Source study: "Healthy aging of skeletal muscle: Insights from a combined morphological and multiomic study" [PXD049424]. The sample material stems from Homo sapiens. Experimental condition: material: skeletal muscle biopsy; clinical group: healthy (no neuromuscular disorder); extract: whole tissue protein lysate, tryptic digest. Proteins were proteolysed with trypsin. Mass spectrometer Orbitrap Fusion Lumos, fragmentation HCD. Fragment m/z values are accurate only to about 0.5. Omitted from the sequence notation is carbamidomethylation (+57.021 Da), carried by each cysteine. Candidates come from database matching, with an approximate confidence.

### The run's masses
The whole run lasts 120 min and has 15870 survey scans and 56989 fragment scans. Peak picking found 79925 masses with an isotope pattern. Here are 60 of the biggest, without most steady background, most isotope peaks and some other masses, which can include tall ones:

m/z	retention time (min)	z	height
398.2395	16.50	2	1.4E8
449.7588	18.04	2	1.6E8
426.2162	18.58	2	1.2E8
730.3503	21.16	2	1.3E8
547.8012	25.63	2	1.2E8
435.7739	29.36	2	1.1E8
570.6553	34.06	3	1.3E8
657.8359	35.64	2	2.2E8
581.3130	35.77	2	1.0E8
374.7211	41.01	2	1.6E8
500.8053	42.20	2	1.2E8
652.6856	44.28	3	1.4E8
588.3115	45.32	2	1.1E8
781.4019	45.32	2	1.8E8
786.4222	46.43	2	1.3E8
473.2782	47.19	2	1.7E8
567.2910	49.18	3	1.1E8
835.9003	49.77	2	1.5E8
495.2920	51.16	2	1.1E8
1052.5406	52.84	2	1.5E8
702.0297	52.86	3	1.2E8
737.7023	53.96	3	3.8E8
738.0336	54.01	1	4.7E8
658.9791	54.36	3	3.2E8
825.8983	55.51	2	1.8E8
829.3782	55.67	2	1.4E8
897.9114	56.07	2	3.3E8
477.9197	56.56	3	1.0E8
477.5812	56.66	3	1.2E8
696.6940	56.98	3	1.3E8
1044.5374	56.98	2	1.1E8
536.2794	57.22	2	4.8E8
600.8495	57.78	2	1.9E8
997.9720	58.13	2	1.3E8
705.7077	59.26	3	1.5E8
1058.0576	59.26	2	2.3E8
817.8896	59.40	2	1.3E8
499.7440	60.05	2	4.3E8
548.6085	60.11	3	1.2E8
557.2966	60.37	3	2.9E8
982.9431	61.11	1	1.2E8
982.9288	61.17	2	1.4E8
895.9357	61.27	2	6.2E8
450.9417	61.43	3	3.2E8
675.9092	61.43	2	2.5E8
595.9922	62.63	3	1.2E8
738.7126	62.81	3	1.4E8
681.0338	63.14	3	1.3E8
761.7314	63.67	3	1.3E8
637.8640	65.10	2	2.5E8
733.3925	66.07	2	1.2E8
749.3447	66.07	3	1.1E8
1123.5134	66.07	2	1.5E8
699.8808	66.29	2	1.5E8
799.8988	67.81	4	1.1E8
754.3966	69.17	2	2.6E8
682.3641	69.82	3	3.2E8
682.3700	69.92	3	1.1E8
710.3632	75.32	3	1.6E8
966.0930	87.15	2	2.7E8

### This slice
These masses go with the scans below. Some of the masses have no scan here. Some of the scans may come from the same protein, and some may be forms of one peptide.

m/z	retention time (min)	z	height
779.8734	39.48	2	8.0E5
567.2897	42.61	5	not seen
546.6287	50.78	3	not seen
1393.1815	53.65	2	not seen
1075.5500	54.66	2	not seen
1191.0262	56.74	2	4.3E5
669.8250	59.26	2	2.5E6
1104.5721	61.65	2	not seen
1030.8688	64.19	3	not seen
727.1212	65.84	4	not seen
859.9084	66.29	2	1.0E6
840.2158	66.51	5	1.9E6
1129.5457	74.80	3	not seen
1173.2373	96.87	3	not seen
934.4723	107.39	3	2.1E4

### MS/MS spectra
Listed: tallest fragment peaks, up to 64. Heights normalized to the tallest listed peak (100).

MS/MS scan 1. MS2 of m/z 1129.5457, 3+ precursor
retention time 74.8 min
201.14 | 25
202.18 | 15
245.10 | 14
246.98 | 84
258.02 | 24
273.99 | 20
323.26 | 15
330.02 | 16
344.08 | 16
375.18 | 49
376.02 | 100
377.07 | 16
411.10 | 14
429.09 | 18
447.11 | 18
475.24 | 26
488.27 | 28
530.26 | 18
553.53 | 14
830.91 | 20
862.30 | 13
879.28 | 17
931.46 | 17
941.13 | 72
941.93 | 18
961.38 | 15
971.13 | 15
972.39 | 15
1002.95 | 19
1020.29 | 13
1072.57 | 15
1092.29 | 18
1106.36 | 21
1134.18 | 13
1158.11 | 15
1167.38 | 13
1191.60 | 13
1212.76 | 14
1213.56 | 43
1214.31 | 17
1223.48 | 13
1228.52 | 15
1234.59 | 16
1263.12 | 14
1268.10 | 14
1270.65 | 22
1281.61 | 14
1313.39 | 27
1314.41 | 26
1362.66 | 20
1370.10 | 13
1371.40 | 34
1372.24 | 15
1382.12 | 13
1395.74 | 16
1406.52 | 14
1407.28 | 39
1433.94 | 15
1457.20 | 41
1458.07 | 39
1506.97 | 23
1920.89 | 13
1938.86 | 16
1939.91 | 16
First choice: MDEVTADSITLSWGPPKYDGGSSINNYIVEK
Certainty: 0.90
Other candidates: n/a
Protein: Titin (TTN, Q8WZ42)
Assigned peaks: 375.18 -> y3 +VEK, 488.27 -> y4 +I, 879.28 -> y7 +NNY, 1223.48 -> y11, 1395.74 -> y13 +DG, 941.13 -> y17^2, 1106.36 -> y20^2 +SWG, 1213.56 -> y22^2 +TL, 1313.39 -> y24^2 +SI, 1406.52 -> y26^2 +AD, 1457.20 -> y27^2 +T, 246.98 -> b2 +MD, 376.02 -> b3 +E, 475.24 -> b4 +V, 258.02 -> y2-H2O, 1920.89 -> y18-NH3, 447.11 -> a4, 377.07 -> b3+i

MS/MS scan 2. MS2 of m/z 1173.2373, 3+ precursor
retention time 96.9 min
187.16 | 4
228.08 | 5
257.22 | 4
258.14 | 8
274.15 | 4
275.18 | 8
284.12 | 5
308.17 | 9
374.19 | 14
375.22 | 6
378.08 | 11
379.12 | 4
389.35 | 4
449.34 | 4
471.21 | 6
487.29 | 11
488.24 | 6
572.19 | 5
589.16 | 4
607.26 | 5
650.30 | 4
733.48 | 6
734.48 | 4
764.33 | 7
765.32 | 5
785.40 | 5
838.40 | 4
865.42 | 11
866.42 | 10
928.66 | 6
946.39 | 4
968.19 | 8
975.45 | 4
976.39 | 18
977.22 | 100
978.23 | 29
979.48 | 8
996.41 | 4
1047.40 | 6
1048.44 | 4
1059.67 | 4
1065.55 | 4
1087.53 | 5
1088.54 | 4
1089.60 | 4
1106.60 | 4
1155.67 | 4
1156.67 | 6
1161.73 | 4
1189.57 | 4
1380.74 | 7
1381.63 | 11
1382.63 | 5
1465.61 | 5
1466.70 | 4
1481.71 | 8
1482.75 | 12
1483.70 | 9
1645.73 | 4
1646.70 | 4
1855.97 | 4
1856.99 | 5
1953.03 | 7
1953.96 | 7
First choice: FDDVSAESITLSWNPPLYTGGCQITN[Deamidated]YIVQK
Certainty: 0.80
Other candidates: FDDVSAESITLSWNPPLYTGGCQ[Deamidated]ITNYIVQK 0.05
Protein: Titin (TTN, Q8WZ42)
Assigned peaks for the first candidate: 275.18 -> y2 +QK, 374.19 -> y3 +V, 487.29 -> y4 +I, 650.30 -> y5 +Y, 866.42 -> y7 +TN[Deamidated], 979.48 -> y8 +I, 1381.63 -> y12, 1482.75 -> y13 +T, 1645.73 -> y14 +Y, 1855.97 -> y16 +PL, 1953.03 -> y17 +P, 977.22 -> y17^2, 378.08 -> b3 +FDD, 764.33 -> b7, 1065.55 -> b10 +SIT, 257.22 -> y2-H2O, 258.14 -> y2-NH3, 1465.61 -> y13-NH3, 968.19 -> y17-H2O^2, 946.39 -> b9-H2O, 1047.40 -> b10-H2O, 607.26 -> a6, 379.12 -> b3+i, 1048.44 -> b10-H2O+i, 1382.63 -> y12+i, 1466.70 -> y13-NH3+i, 1483.70 -> y13+i, 1646.70 -> y14+i, 1856.99 -> y16+i, 1953.96 -> y17+i

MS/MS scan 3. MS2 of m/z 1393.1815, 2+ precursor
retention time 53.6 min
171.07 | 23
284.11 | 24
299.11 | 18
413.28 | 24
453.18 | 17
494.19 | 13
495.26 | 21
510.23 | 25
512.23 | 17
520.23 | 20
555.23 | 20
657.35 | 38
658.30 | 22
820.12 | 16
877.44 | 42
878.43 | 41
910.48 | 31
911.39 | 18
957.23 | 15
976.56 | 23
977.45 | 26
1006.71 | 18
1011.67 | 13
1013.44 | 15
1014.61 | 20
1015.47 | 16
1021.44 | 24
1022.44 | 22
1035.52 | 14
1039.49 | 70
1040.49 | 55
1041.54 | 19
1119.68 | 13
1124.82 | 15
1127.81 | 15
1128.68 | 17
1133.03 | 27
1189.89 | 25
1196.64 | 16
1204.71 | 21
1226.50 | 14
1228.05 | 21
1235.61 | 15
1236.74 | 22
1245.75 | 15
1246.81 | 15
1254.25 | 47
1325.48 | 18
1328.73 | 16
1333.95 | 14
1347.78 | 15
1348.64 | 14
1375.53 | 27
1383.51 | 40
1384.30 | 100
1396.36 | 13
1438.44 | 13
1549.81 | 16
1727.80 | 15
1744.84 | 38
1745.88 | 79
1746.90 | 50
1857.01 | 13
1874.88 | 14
First choice: ESITVGWHEPVSN[Deamidated]GGSAVVGYHLEMK selected as M+1
Certainty: 0.90
Other candidates: n/a
Protein: Titin (TTN, Q8WZ42)
Assigned peaks: 520.23 -> y4, 657.35 -> y5 +H, 877.44 -> y7 +GY, 976.56 -> y8 +V, 1347.78 -> y13, 1549.81 -> y15 +SN[Deamidated], 1745.88 -> y17 +PV, 1874.88 -> y18 +E, 1006.71 -> y19^2 +H, 1228.05 -> y23^2, 910.48 -> b8, 1039.49 -> b9 +E, 1235.61 -> b11 +PV, 820.12 -> b16^2, 1133.03 -> b22^2, 1254.25 -> b24^2 +LE, 1727.80 -> y17-H2O, 413.28 -> b4-H2O, 512.23 -> b5-H2O, 1021.44 -> b9-H2O, 1383.51 -> p-H2O^2, 911.39 -> b8+i, 1040.49 -> b9+i, 1348.64 -> y13+i, 1746.90 -> y17+i

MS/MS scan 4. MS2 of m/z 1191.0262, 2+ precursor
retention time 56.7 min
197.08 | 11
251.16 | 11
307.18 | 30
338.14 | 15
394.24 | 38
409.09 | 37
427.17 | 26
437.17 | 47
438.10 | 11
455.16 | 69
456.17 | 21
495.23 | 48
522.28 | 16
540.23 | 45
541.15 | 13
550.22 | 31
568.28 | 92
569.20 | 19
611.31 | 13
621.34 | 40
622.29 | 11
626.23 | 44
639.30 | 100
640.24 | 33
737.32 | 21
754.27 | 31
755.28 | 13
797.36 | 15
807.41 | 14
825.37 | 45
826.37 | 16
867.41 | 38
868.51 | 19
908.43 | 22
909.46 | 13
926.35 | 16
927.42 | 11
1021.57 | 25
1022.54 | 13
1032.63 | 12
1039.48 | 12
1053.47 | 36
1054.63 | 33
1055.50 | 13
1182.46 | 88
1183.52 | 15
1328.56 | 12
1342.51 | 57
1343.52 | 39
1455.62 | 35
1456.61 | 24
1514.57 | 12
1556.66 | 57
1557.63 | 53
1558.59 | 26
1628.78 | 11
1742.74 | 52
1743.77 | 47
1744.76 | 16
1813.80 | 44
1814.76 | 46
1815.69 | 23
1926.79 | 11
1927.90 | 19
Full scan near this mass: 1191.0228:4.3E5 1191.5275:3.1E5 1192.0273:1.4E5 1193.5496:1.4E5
First choice: ETSHLAWTICEGELQMTSCK
Certainty: 0.90
Other candidates: n/a
Protein: Titin (TTN, Q8WZ42)
Assigned peaks: 307.18 -> y2 +CK, 394.24 -> y3 +S, 495.23 -> y4 +T, 626.23 -> y5 +M, 754.27 -> y6 +Q, 867.41 -> y7 +L, 1053.47 -> y9 +GE, 1182.46 -> y10 +E, 1342.51 -> y11 +C, 1455.62 -> y12 +I, 1556.66 -> y13 +T, 1742.74 -> y14 +W, 1813.80 -> y15 +A, 1926.79 -> y16 +L, 1032.63 -> y17^2 +H, 455.16 -> b4, 568.28 -> b5 +L, 639.30 -> b6 +A, 825.37 -> b7 +W, 926.35 -> b8 +T, 1039.48 -> b9 +I, 1328.56 -> b11 +CE, 1514.57 -> b13 +GE, 737.32 -> y6-NH3, 437.17 -> b4-H2O, 550.22 -> b5-H2O, 621.34 -> b6-H2O, 807.41 -> b7-H2O, 908.43 -> b8-H2O, 1021.57 -> b9-H2O, 427.17 -> a4, 540.23 -> a5, 611.31 -> a6, 797.36 -> a7, 438.10 -> b4-H2O+i, 456.17 -> b4+i, 569.20 -> b5+i, 622.29 -> b6-H2O+i, 640.24 -> b6+i, 755.28 -> y6+i, 826.37 -> b7+i, 868.51 -> y7+i, 909.46 -> b8-H2O+i, 927.42 -> b8+i, 1022.54 -> b9-H2O+i, 1183.52 -> y10+i, 1343.52 -> y11+i, 1456.61 -> y12+i, 1557.63 -> y13+i, 1743.77 -> y14+i, 1814.76 -> y15+i

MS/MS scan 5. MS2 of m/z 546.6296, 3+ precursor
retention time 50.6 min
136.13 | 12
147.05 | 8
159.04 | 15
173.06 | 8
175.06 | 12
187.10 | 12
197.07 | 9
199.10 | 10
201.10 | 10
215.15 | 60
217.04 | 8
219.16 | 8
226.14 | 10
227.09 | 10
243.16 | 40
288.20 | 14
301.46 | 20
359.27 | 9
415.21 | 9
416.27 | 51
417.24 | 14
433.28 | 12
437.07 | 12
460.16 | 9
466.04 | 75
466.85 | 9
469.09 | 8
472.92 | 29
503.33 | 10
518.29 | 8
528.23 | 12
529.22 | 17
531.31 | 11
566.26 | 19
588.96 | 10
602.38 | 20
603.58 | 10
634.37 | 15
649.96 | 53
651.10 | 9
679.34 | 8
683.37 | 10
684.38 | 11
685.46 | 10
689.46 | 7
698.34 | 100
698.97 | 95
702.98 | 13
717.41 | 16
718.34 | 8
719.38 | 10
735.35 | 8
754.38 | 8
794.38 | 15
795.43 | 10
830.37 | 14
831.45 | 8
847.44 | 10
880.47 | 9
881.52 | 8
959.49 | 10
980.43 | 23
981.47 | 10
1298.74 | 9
First choice: IEPPEIELDADLRK
Certainty: 0.99
Other candidates: n/a
Protein: Titin (TTN, Q8WZ42)
Assigned peaks: 147.05 -> y1 +K, 416.27 -> y3 +LR, 531.31 -> y4 +D, 602.38 -> y5 +A, 717.41 -> y6 +D, 359.27 -> y6^2, 830.37 -> y7 +L, 959.49 -> y8 +E, 1298.74 -> y11 +PEI, 649.96 -> y11^2, 698.34 -> y12^2 +P, 466.04 -> y12^3, 243.16 -> b2 +IE, 437.07 -> b4 +PP, 566.26 -> b5 +E, 679.34 -> b6 +I, 689.46 -> y12-H2O^2, 215.15 -> a2, 417.24 -> y3+i, 603.58 -> y5+i, 718.34 -> y6+i, 831.45 -> y7+i

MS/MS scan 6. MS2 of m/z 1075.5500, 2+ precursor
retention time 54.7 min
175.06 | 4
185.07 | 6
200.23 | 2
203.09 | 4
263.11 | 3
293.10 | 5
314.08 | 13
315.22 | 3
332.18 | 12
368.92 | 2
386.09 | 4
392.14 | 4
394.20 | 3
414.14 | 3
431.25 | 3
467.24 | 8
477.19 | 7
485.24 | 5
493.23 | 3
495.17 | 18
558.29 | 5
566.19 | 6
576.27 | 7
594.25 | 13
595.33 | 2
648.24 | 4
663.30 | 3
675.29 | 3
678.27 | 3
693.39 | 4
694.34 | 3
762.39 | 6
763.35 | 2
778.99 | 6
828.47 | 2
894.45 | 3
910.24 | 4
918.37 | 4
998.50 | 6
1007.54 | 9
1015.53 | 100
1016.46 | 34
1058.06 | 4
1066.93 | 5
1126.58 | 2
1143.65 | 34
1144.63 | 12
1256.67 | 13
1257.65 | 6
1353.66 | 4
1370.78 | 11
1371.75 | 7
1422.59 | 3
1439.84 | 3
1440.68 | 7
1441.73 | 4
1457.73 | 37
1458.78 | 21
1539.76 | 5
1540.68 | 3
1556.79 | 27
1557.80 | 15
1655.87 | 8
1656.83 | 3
First choice: TTEYVVSNLKPGVNYYFR
Certainty: 0.99
Other candidates: n/a
Protein: Titin (TTN, Q8WZ42)
Assigned peaks: 485.24 -> y3 +YFR, 648.24 -> y4 +Y, 918.37 -> y7 +GVN, 1015.53 -> y8 +P, 1143.65 -> y9 +K, 1256.67 -> y10 +L, 1370.78 -> y11 +N, 1457.73 -> y12 +S, 1556.79 -> y13 +V, 778.99 -> y13^2, 1655.87 -> y14 +V, 828.47 -> y14^2, 203.09 -> b2 +TT, 332.18 -> b3 +E, 495.17 -> b4 +Y, 594.25 -> b5 +V, 693.39 -> b6 +V, 894.45 -> b8 +SN, 1007.54 -> b9 +L, 998.50 -> y8-NH3, 1126.58 -> y9-NH3, 1353.66 -> y11-NH3, 1439.84 -> y12-H2O, 1440.68 -> y12-NH3, 1539.76 -> y13-NH3, 185.07 -> b2-H2O, 314.08 -> b3-H2O, 477.19 -> b4-H2O, 576.27 -> b5-H2O, 675.29 -> b6-H2O, 467.24 -> a4 or y3-H2O, 595.33 -> b5+i, 1016.46 -> y8+i, 1144.63 -> y9+i, 1257.65 -> y10+i, 1441.73 -> y12-NH3+i, 1458.78 -> y12+i, 1540.68 -> y13-NH3+i, 1557.80 -> y13+i, 1656.83 -> y14+i

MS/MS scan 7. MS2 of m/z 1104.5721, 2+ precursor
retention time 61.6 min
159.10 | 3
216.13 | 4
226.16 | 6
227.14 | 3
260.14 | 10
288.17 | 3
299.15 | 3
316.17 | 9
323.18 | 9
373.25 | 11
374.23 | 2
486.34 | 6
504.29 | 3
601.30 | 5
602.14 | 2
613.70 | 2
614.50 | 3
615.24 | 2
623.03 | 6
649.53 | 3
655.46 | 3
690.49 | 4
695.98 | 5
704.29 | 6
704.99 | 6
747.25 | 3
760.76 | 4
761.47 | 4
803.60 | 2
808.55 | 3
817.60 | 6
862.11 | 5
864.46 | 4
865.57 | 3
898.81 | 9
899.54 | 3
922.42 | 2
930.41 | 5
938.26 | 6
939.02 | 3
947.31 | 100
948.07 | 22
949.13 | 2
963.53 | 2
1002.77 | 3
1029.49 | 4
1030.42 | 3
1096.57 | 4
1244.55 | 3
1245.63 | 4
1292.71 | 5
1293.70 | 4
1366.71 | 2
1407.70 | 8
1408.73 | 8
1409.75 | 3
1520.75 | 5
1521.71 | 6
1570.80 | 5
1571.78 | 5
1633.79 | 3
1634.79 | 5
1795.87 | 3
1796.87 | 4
First choice: WEPPKYDGGSQVTNYILLK
Certainty: 0.99
Other candidates: n/a
Protein: Titin (TTN, Q8WZ42)
Assigned peaks: 260.14 -> y2 +LK, 373.25 -> y3 +L, 486.34 -> y4 +I, 649.53 -> y5 +Y, 864.46 -> y7 +TN, 963.53 -> y8 +V, 1292.71 -> y12, 1407.70 -> y13 +D, 704.29 -> y13^2, 1570.80 -> y14 +Y, 1795.87 -> y16 +PK, 898.81 -> y16^2, 947.31 -> y17^2 +P, 316.17 -> b2 +WE, 1030.42 -> b9, 1245.63 -> b11 +SQ, 288.17 -> a2, 374.23 -> y3+i, 1293.70 -> y12+i, 1408.73 -> y13+i, 1571.78 -> y14+i, 1796.87 -> y16+i

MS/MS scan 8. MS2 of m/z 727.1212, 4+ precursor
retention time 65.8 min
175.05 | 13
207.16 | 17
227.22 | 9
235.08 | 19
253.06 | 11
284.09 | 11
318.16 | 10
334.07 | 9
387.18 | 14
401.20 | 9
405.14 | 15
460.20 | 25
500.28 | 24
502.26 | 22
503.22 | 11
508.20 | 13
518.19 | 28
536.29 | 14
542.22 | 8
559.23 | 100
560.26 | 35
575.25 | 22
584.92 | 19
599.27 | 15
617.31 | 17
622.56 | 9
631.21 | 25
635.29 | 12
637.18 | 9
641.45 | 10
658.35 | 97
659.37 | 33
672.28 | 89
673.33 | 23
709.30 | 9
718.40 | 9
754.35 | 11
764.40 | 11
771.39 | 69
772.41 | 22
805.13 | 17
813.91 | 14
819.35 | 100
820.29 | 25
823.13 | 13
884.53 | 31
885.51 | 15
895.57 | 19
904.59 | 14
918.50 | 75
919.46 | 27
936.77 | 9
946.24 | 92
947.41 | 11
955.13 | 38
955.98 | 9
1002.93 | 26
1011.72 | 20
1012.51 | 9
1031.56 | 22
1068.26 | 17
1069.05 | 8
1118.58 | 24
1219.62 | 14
First choice: DHGESLDKASIESTSSYTLLIVGNVNR
Certainty: 0.99
Other candidates: n/a
Protein: Titin (TTN, Q8WZ42)
Assigned peaks: 175.05 -> y1 +R, 502.26 -> y4 +NVN, 559.23 -> y5 +G, 658.35 -> y6 +V, 771.39 -> y7 +I, 884.53 -> y8 +L, 253.06 -> b2 +DH, 754.35 -> b7, 904.59 -> b17^2, 955.13 -> b18^2 +T, 1011.72 -> b19^2 +L, 542.22 -> y5-NH3, 235.08 -> b2-H2O, 508.20 -> b5-H2O, 813.91 -> b16-H2O^2, 895.57 -> b17-H2O^2, 718.40 -> y13^2 or y20^3, 823.13 -> b16^2 or y23^3, 1068.26 -> b20^2 or y20-NH3^2, 560.26 -> y5+i, 659.37 -> y6+i, 772.41 -> y7+i, 885.51 -> y8+i

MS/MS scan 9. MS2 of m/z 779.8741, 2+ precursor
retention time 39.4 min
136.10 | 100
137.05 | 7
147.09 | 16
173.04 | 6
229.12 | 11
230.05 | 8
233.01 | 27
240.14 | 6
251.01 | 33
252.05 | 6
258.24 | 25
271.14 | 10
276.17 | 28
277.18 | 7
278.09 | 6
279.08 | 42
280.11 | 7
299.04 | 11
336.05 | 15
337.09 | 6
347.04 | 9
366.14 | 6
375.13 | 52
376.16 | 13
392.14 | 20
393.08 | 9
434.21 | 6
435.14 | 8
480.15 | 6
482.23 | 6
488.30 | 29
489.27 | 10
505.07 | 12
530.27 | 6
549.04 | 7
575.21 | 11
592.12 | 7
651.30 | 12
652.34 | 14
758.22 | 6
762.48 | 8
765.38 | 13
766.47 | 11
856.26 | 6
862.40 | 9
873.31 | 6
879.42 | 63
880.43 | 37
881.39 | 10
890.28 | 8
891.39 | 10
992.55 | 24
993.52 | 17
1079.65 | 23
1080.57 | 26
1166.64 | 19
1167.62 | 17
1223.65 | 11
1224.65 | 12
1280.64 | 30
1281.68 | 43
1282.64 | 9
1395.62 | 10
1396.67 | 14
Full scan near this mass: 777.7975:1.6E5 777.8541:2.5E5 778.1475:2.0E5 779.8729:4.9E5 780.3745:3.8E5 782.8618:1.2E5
Relative to scan 1, the neutral mass is about 1827.88 Da lighter. Shared peaks include scan 1's y4, y7, y11 and y13.
First choice: YDGGSSINNYIVEK
Certainty: 0.99
Other candidates: n/a
Protein: Titin (TTN, Q8WZ42)
Assigned peaks: 147.09 -> y1 +K, 276.17 -> y2 +E, 488.30 -> y4 +IV, 651.30 -> y5 +Y, 765.38 -> y6 +N, 879.42 -> y7 +N, 992.55 -> y8 +I, 1079.65 -> y9 +S, 1166.64 -> y10 +S, 1223.65 -> y11 +G, 1280.64 -> y12 +G, 1395.62 -> y13 +D, 279.08 -> b2 +YD, 336.05 -> b3 +G, 393.08 -> b4 +G, 480.15 -> b5 +S, 862.40 -> y7-NH3, 549.04 -> b6-H2O, 890.28 -> b9-H2O, 891.39 -> b9-NH3, 251.01 -> a2, 375.13 -> y3 or b4-H2O, 489.27 -> y4+i, 880.43 -> y7+i, 993.52 -> y8+i, 1167.62 -> y10+i

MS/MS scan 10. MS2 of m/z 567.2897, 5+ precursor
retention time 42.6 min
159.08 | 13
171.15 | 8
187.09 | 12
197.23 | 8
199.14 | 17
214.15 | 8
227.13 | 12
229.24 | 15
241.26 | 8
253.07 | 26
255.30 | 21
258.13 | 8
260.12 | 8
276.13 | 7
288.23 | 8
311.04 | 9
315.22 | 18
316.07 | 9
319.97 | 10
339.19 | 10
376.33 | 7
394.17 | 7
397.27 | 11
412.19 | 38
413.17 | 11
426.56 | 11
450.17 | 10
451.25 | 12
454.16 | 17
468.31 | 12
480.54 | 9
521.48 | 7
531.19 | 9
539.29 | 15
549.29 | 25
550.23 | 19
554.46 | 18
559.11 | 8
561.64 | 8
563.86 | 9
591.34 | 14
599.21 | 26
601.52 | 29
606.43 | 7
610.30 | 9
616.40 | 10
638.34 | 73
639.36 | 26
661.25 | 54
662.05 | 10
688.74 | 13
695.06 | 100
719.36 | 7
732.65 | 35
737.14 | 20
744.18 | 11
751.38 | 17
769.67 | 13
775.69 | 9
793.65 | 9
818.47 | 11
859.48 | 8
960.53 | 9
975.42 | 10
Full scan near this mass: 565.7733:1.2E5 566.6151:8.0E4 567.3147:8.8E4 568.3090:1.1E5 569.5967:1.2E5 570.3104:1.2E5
First choice: GRPTPEITWSREEGEFTDKVQIEK
Certainty: 0.99
Other candidates: n/a
Protein: Titin (TTN, Q8WZ42)
Assigned peaks: 276.13 -> y2 +EK, 616.40 -> y5 +VQI, 859.48 -> y7 +DK, 960.53 -> y8 +T, 661.25 -> y16^3, 695.06 -> y17^3 +T, 732.65 -> y18^3 +I, 214.15 -> b2 +GR, 311.04 -> b3 +P, 412.19 -> b4 +T, 255.30 -> b5^2 +P, 638.34 -> b6 +E, 319.97 -> b6^2, 751.38 -> b7 +I, 376.33 -> b7^2, 258.13 -> y2-H2O, 197.23 -> b2-NH3, 394.17 -> b4-H2O, 554.46 -> y9^2 or b10-H2O^2, 599.21 -> y15^3 or y5-NH3, 159.08 -> immonium W, 413.17 -> b4+i, 639.36 -> b6+i

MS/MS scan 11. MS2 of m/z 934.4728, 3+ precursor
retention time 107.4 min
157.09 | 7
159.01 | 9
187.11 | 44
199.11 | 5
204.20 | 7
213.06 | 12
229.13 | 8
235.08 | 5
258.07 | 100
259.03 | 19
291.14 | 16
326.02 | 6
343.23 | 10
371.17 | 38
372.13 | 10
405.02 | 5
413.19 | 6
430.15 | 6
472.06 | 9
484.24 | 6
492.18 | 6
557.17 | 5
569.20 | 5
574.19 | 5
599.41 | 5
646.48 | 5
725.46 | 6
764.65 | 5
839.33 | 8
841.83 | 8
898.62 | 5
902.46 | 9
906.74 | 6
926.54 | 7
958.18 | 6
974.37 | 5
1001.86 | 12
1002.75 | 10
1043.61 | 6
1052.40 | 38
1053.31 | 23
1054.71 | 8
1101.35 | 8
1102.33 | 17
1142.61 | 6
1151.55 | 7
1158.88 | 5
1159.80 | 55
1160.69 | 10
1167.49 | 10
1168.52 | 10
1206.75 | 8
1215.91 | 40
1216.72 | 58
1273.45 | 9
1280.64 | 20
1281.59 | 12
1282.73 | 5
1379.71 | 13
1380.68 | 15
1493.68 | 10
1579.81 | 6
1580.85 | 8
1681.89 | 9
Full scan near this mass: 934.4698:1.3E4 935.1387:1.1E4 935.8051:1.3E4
First choice: DAAIIDVTSSFTSLVLDN[Deamidated]VNRYDSGK
Certainty: 0.60
Other candidates: DAAIIDVTSSFTSLVLDNVN[Deamidated]RYDSGK 0.20; DAAIIDVTSSFTSLVLDNVNRYDSGK selected as M+1 0.05
Protein: Titin (TTN, Q8WZ42)
Assigned peaks for the first candidate: 204.20 -> y2 +GK, 291.14 -> y3 +S, 569.20 -> y5 +YD, 725.46 -> y6 +R, 839.33 -> y7 +N, 1168.52 -> y10 +DN[Deamidated]V, 1281.59 -> y11 +L, 1380.68 -> y12 +V, 1493.68 -> y13 +L, 1580.85 -> y14 +S, 1681.89 -> y15 +T, 841.83 -> y15^2, 1001.86 -> y18^2 +SSF, 1052.40 -> y19^2 +T, 1102.33 -> y20^2 +V, 1159.80 -> y21^2 +D, 1215.91 -> y22^2 +I, 187.11 -> b2 +DA, 258.07 -> b3 +A, 371.17 -> b4 +I, 484.24 -> b5 +I, 599.41 -> b6 +D, 1043.61 -> y19-H2O^2, 159.01 -> a2, 343.23 -> a4, 1280.64 -> a13, 372.13 -> b4+i, 1282.73 -> y11+i

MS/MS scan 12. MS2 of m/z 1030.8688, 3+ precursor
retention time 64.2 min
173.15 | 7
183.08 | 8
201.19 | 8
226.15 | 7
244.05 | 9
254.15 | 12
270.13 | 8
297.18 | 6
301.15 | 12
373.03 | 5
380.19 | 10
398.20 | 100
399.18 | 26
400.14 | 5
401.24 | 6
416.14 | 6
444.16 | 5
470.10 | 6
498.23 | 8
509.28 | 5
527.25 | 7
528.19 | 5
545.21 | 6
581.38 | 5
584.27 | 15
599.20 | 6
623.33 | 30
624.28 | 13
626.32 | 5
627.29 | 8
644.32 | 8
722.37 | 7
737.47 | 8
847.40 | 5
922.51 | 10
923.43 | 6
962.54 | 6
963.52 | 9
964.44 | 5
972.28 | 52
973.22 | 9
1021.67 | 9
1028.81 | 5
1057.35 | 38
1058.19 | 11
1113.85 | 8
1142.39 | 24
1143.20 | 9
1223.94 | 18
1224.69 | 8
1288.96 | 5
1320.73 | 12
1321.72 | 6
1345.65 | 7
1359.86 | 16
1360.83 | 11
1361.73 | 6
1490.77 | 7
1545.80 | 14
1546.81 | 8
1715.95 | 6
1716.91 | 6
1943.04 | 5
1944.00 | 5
First choice: VTAENEYGIGLPAQ[Deamidated]TADPIKVAEVPQPPGK
Certainty: 0.50
Other candidates: VTAENEYGIGLPAQTADPIKVAEVPQPPGK selected as M+1 0.20
Protein: Titin (TTN, Q8WZ42), if the peptide is right
Assigned peaks for the first candidate: 301.15 -> y3 +PGK, 398.20 -> y4 +P, 623.33 -> y6 +PQ, 722.37 -> y7 +V, 922.51 -> y9 +AE, 1021.67 -> y10 +V, 1359.86 -> y13 +PIK, 972.28 -> y19^2, 1057.35 -> y21^2 +GL, 1113.85 -> y22^2 +I, 1142.39 -> y23^2 +G, 1223.94 -> y24^2 +Y, 1288.96 -> y25^2 +E, 1345.65 -> y26^2 +N, 201.19 -> b2 +VT, 401.24 -> b4 +AE, 644.32 -> b6 +NE, 380.19 -> y4-H2O, 509.28 -> y5-NH3, 183.08 -> b2-H2O, 254.15 -> b3-H2O, 498.23 -> b5-NH3, 626.32 -> b6-H2O, 627.29 -> b6-NH3, 847.40 -> b8-NH3, 962.54 -> b19-H2O^2, 173.15 -> a2, 244.05 -> a3, 1545.80 -> y15 or b15, 399.18 -> y4+i, 624.28 -> y6+i, 923.43 -> y9+i, 1360.83 -> y13+i

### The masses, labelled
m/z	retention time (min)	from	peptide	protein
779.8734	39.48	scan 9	YDGGSSINNYIVEK	TTN
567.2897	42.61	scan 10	GRPTPEITWSREEGEFTDKVQIEK	TTN
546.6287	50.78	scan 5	IEPPEIELDADLRK	TTN
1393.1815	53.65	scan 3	ESITVGWHEPVSN[Deamidated]GGSAVVGYHLEMK selected as M+1	TTN
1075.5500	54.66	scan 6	TTEYVVSNLKPGVNYYFR	TTN
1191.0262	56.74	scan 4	ETSHLAWTICEGELQMTSCK	TTN
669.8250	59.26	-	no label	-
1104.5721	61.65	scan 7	WEPPKYDGGSQVTNYILLK	TTN
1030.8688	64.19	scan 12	VTAENEYGIGLPAQ[Deamidated]TADPIKVAEVPQPPGK (only a guess)	TTN, if the peptide is right
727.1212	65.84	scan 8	DHGESLDKASIESTSSYTLLIVGNVNR	TTN
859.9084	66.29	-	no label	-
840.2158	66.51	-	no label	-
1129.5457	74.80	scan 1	MDEVTADSITLSWGPPKYDGGSSINNYIVEK	TTN
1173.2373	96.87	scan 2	FDDVSAESITLSWNPPLYTGGCQITN[Deamidated]YIVQK (site uncertain)	TTN
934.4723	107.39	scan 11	DAAIIDVTSSFTSLVLDN[Deamidated]VNRYDSGK (modification uncertain)	TTN

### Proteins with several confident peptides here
- Scans 1, 2, 3, 4, 5, 6, 7, 8, 9, 10 and 11: 11 peptides of Titin (TTN, Q8WZ42). These scans cover residues 22824-22850, 23177-23207, 23912-23937, 24259-24289, 24977-25000, 26029-26042, 26851-26870, 27518-27536, 27611-27636 and 28151-28168 of its 34350 residues. Scan 12 may belong here too.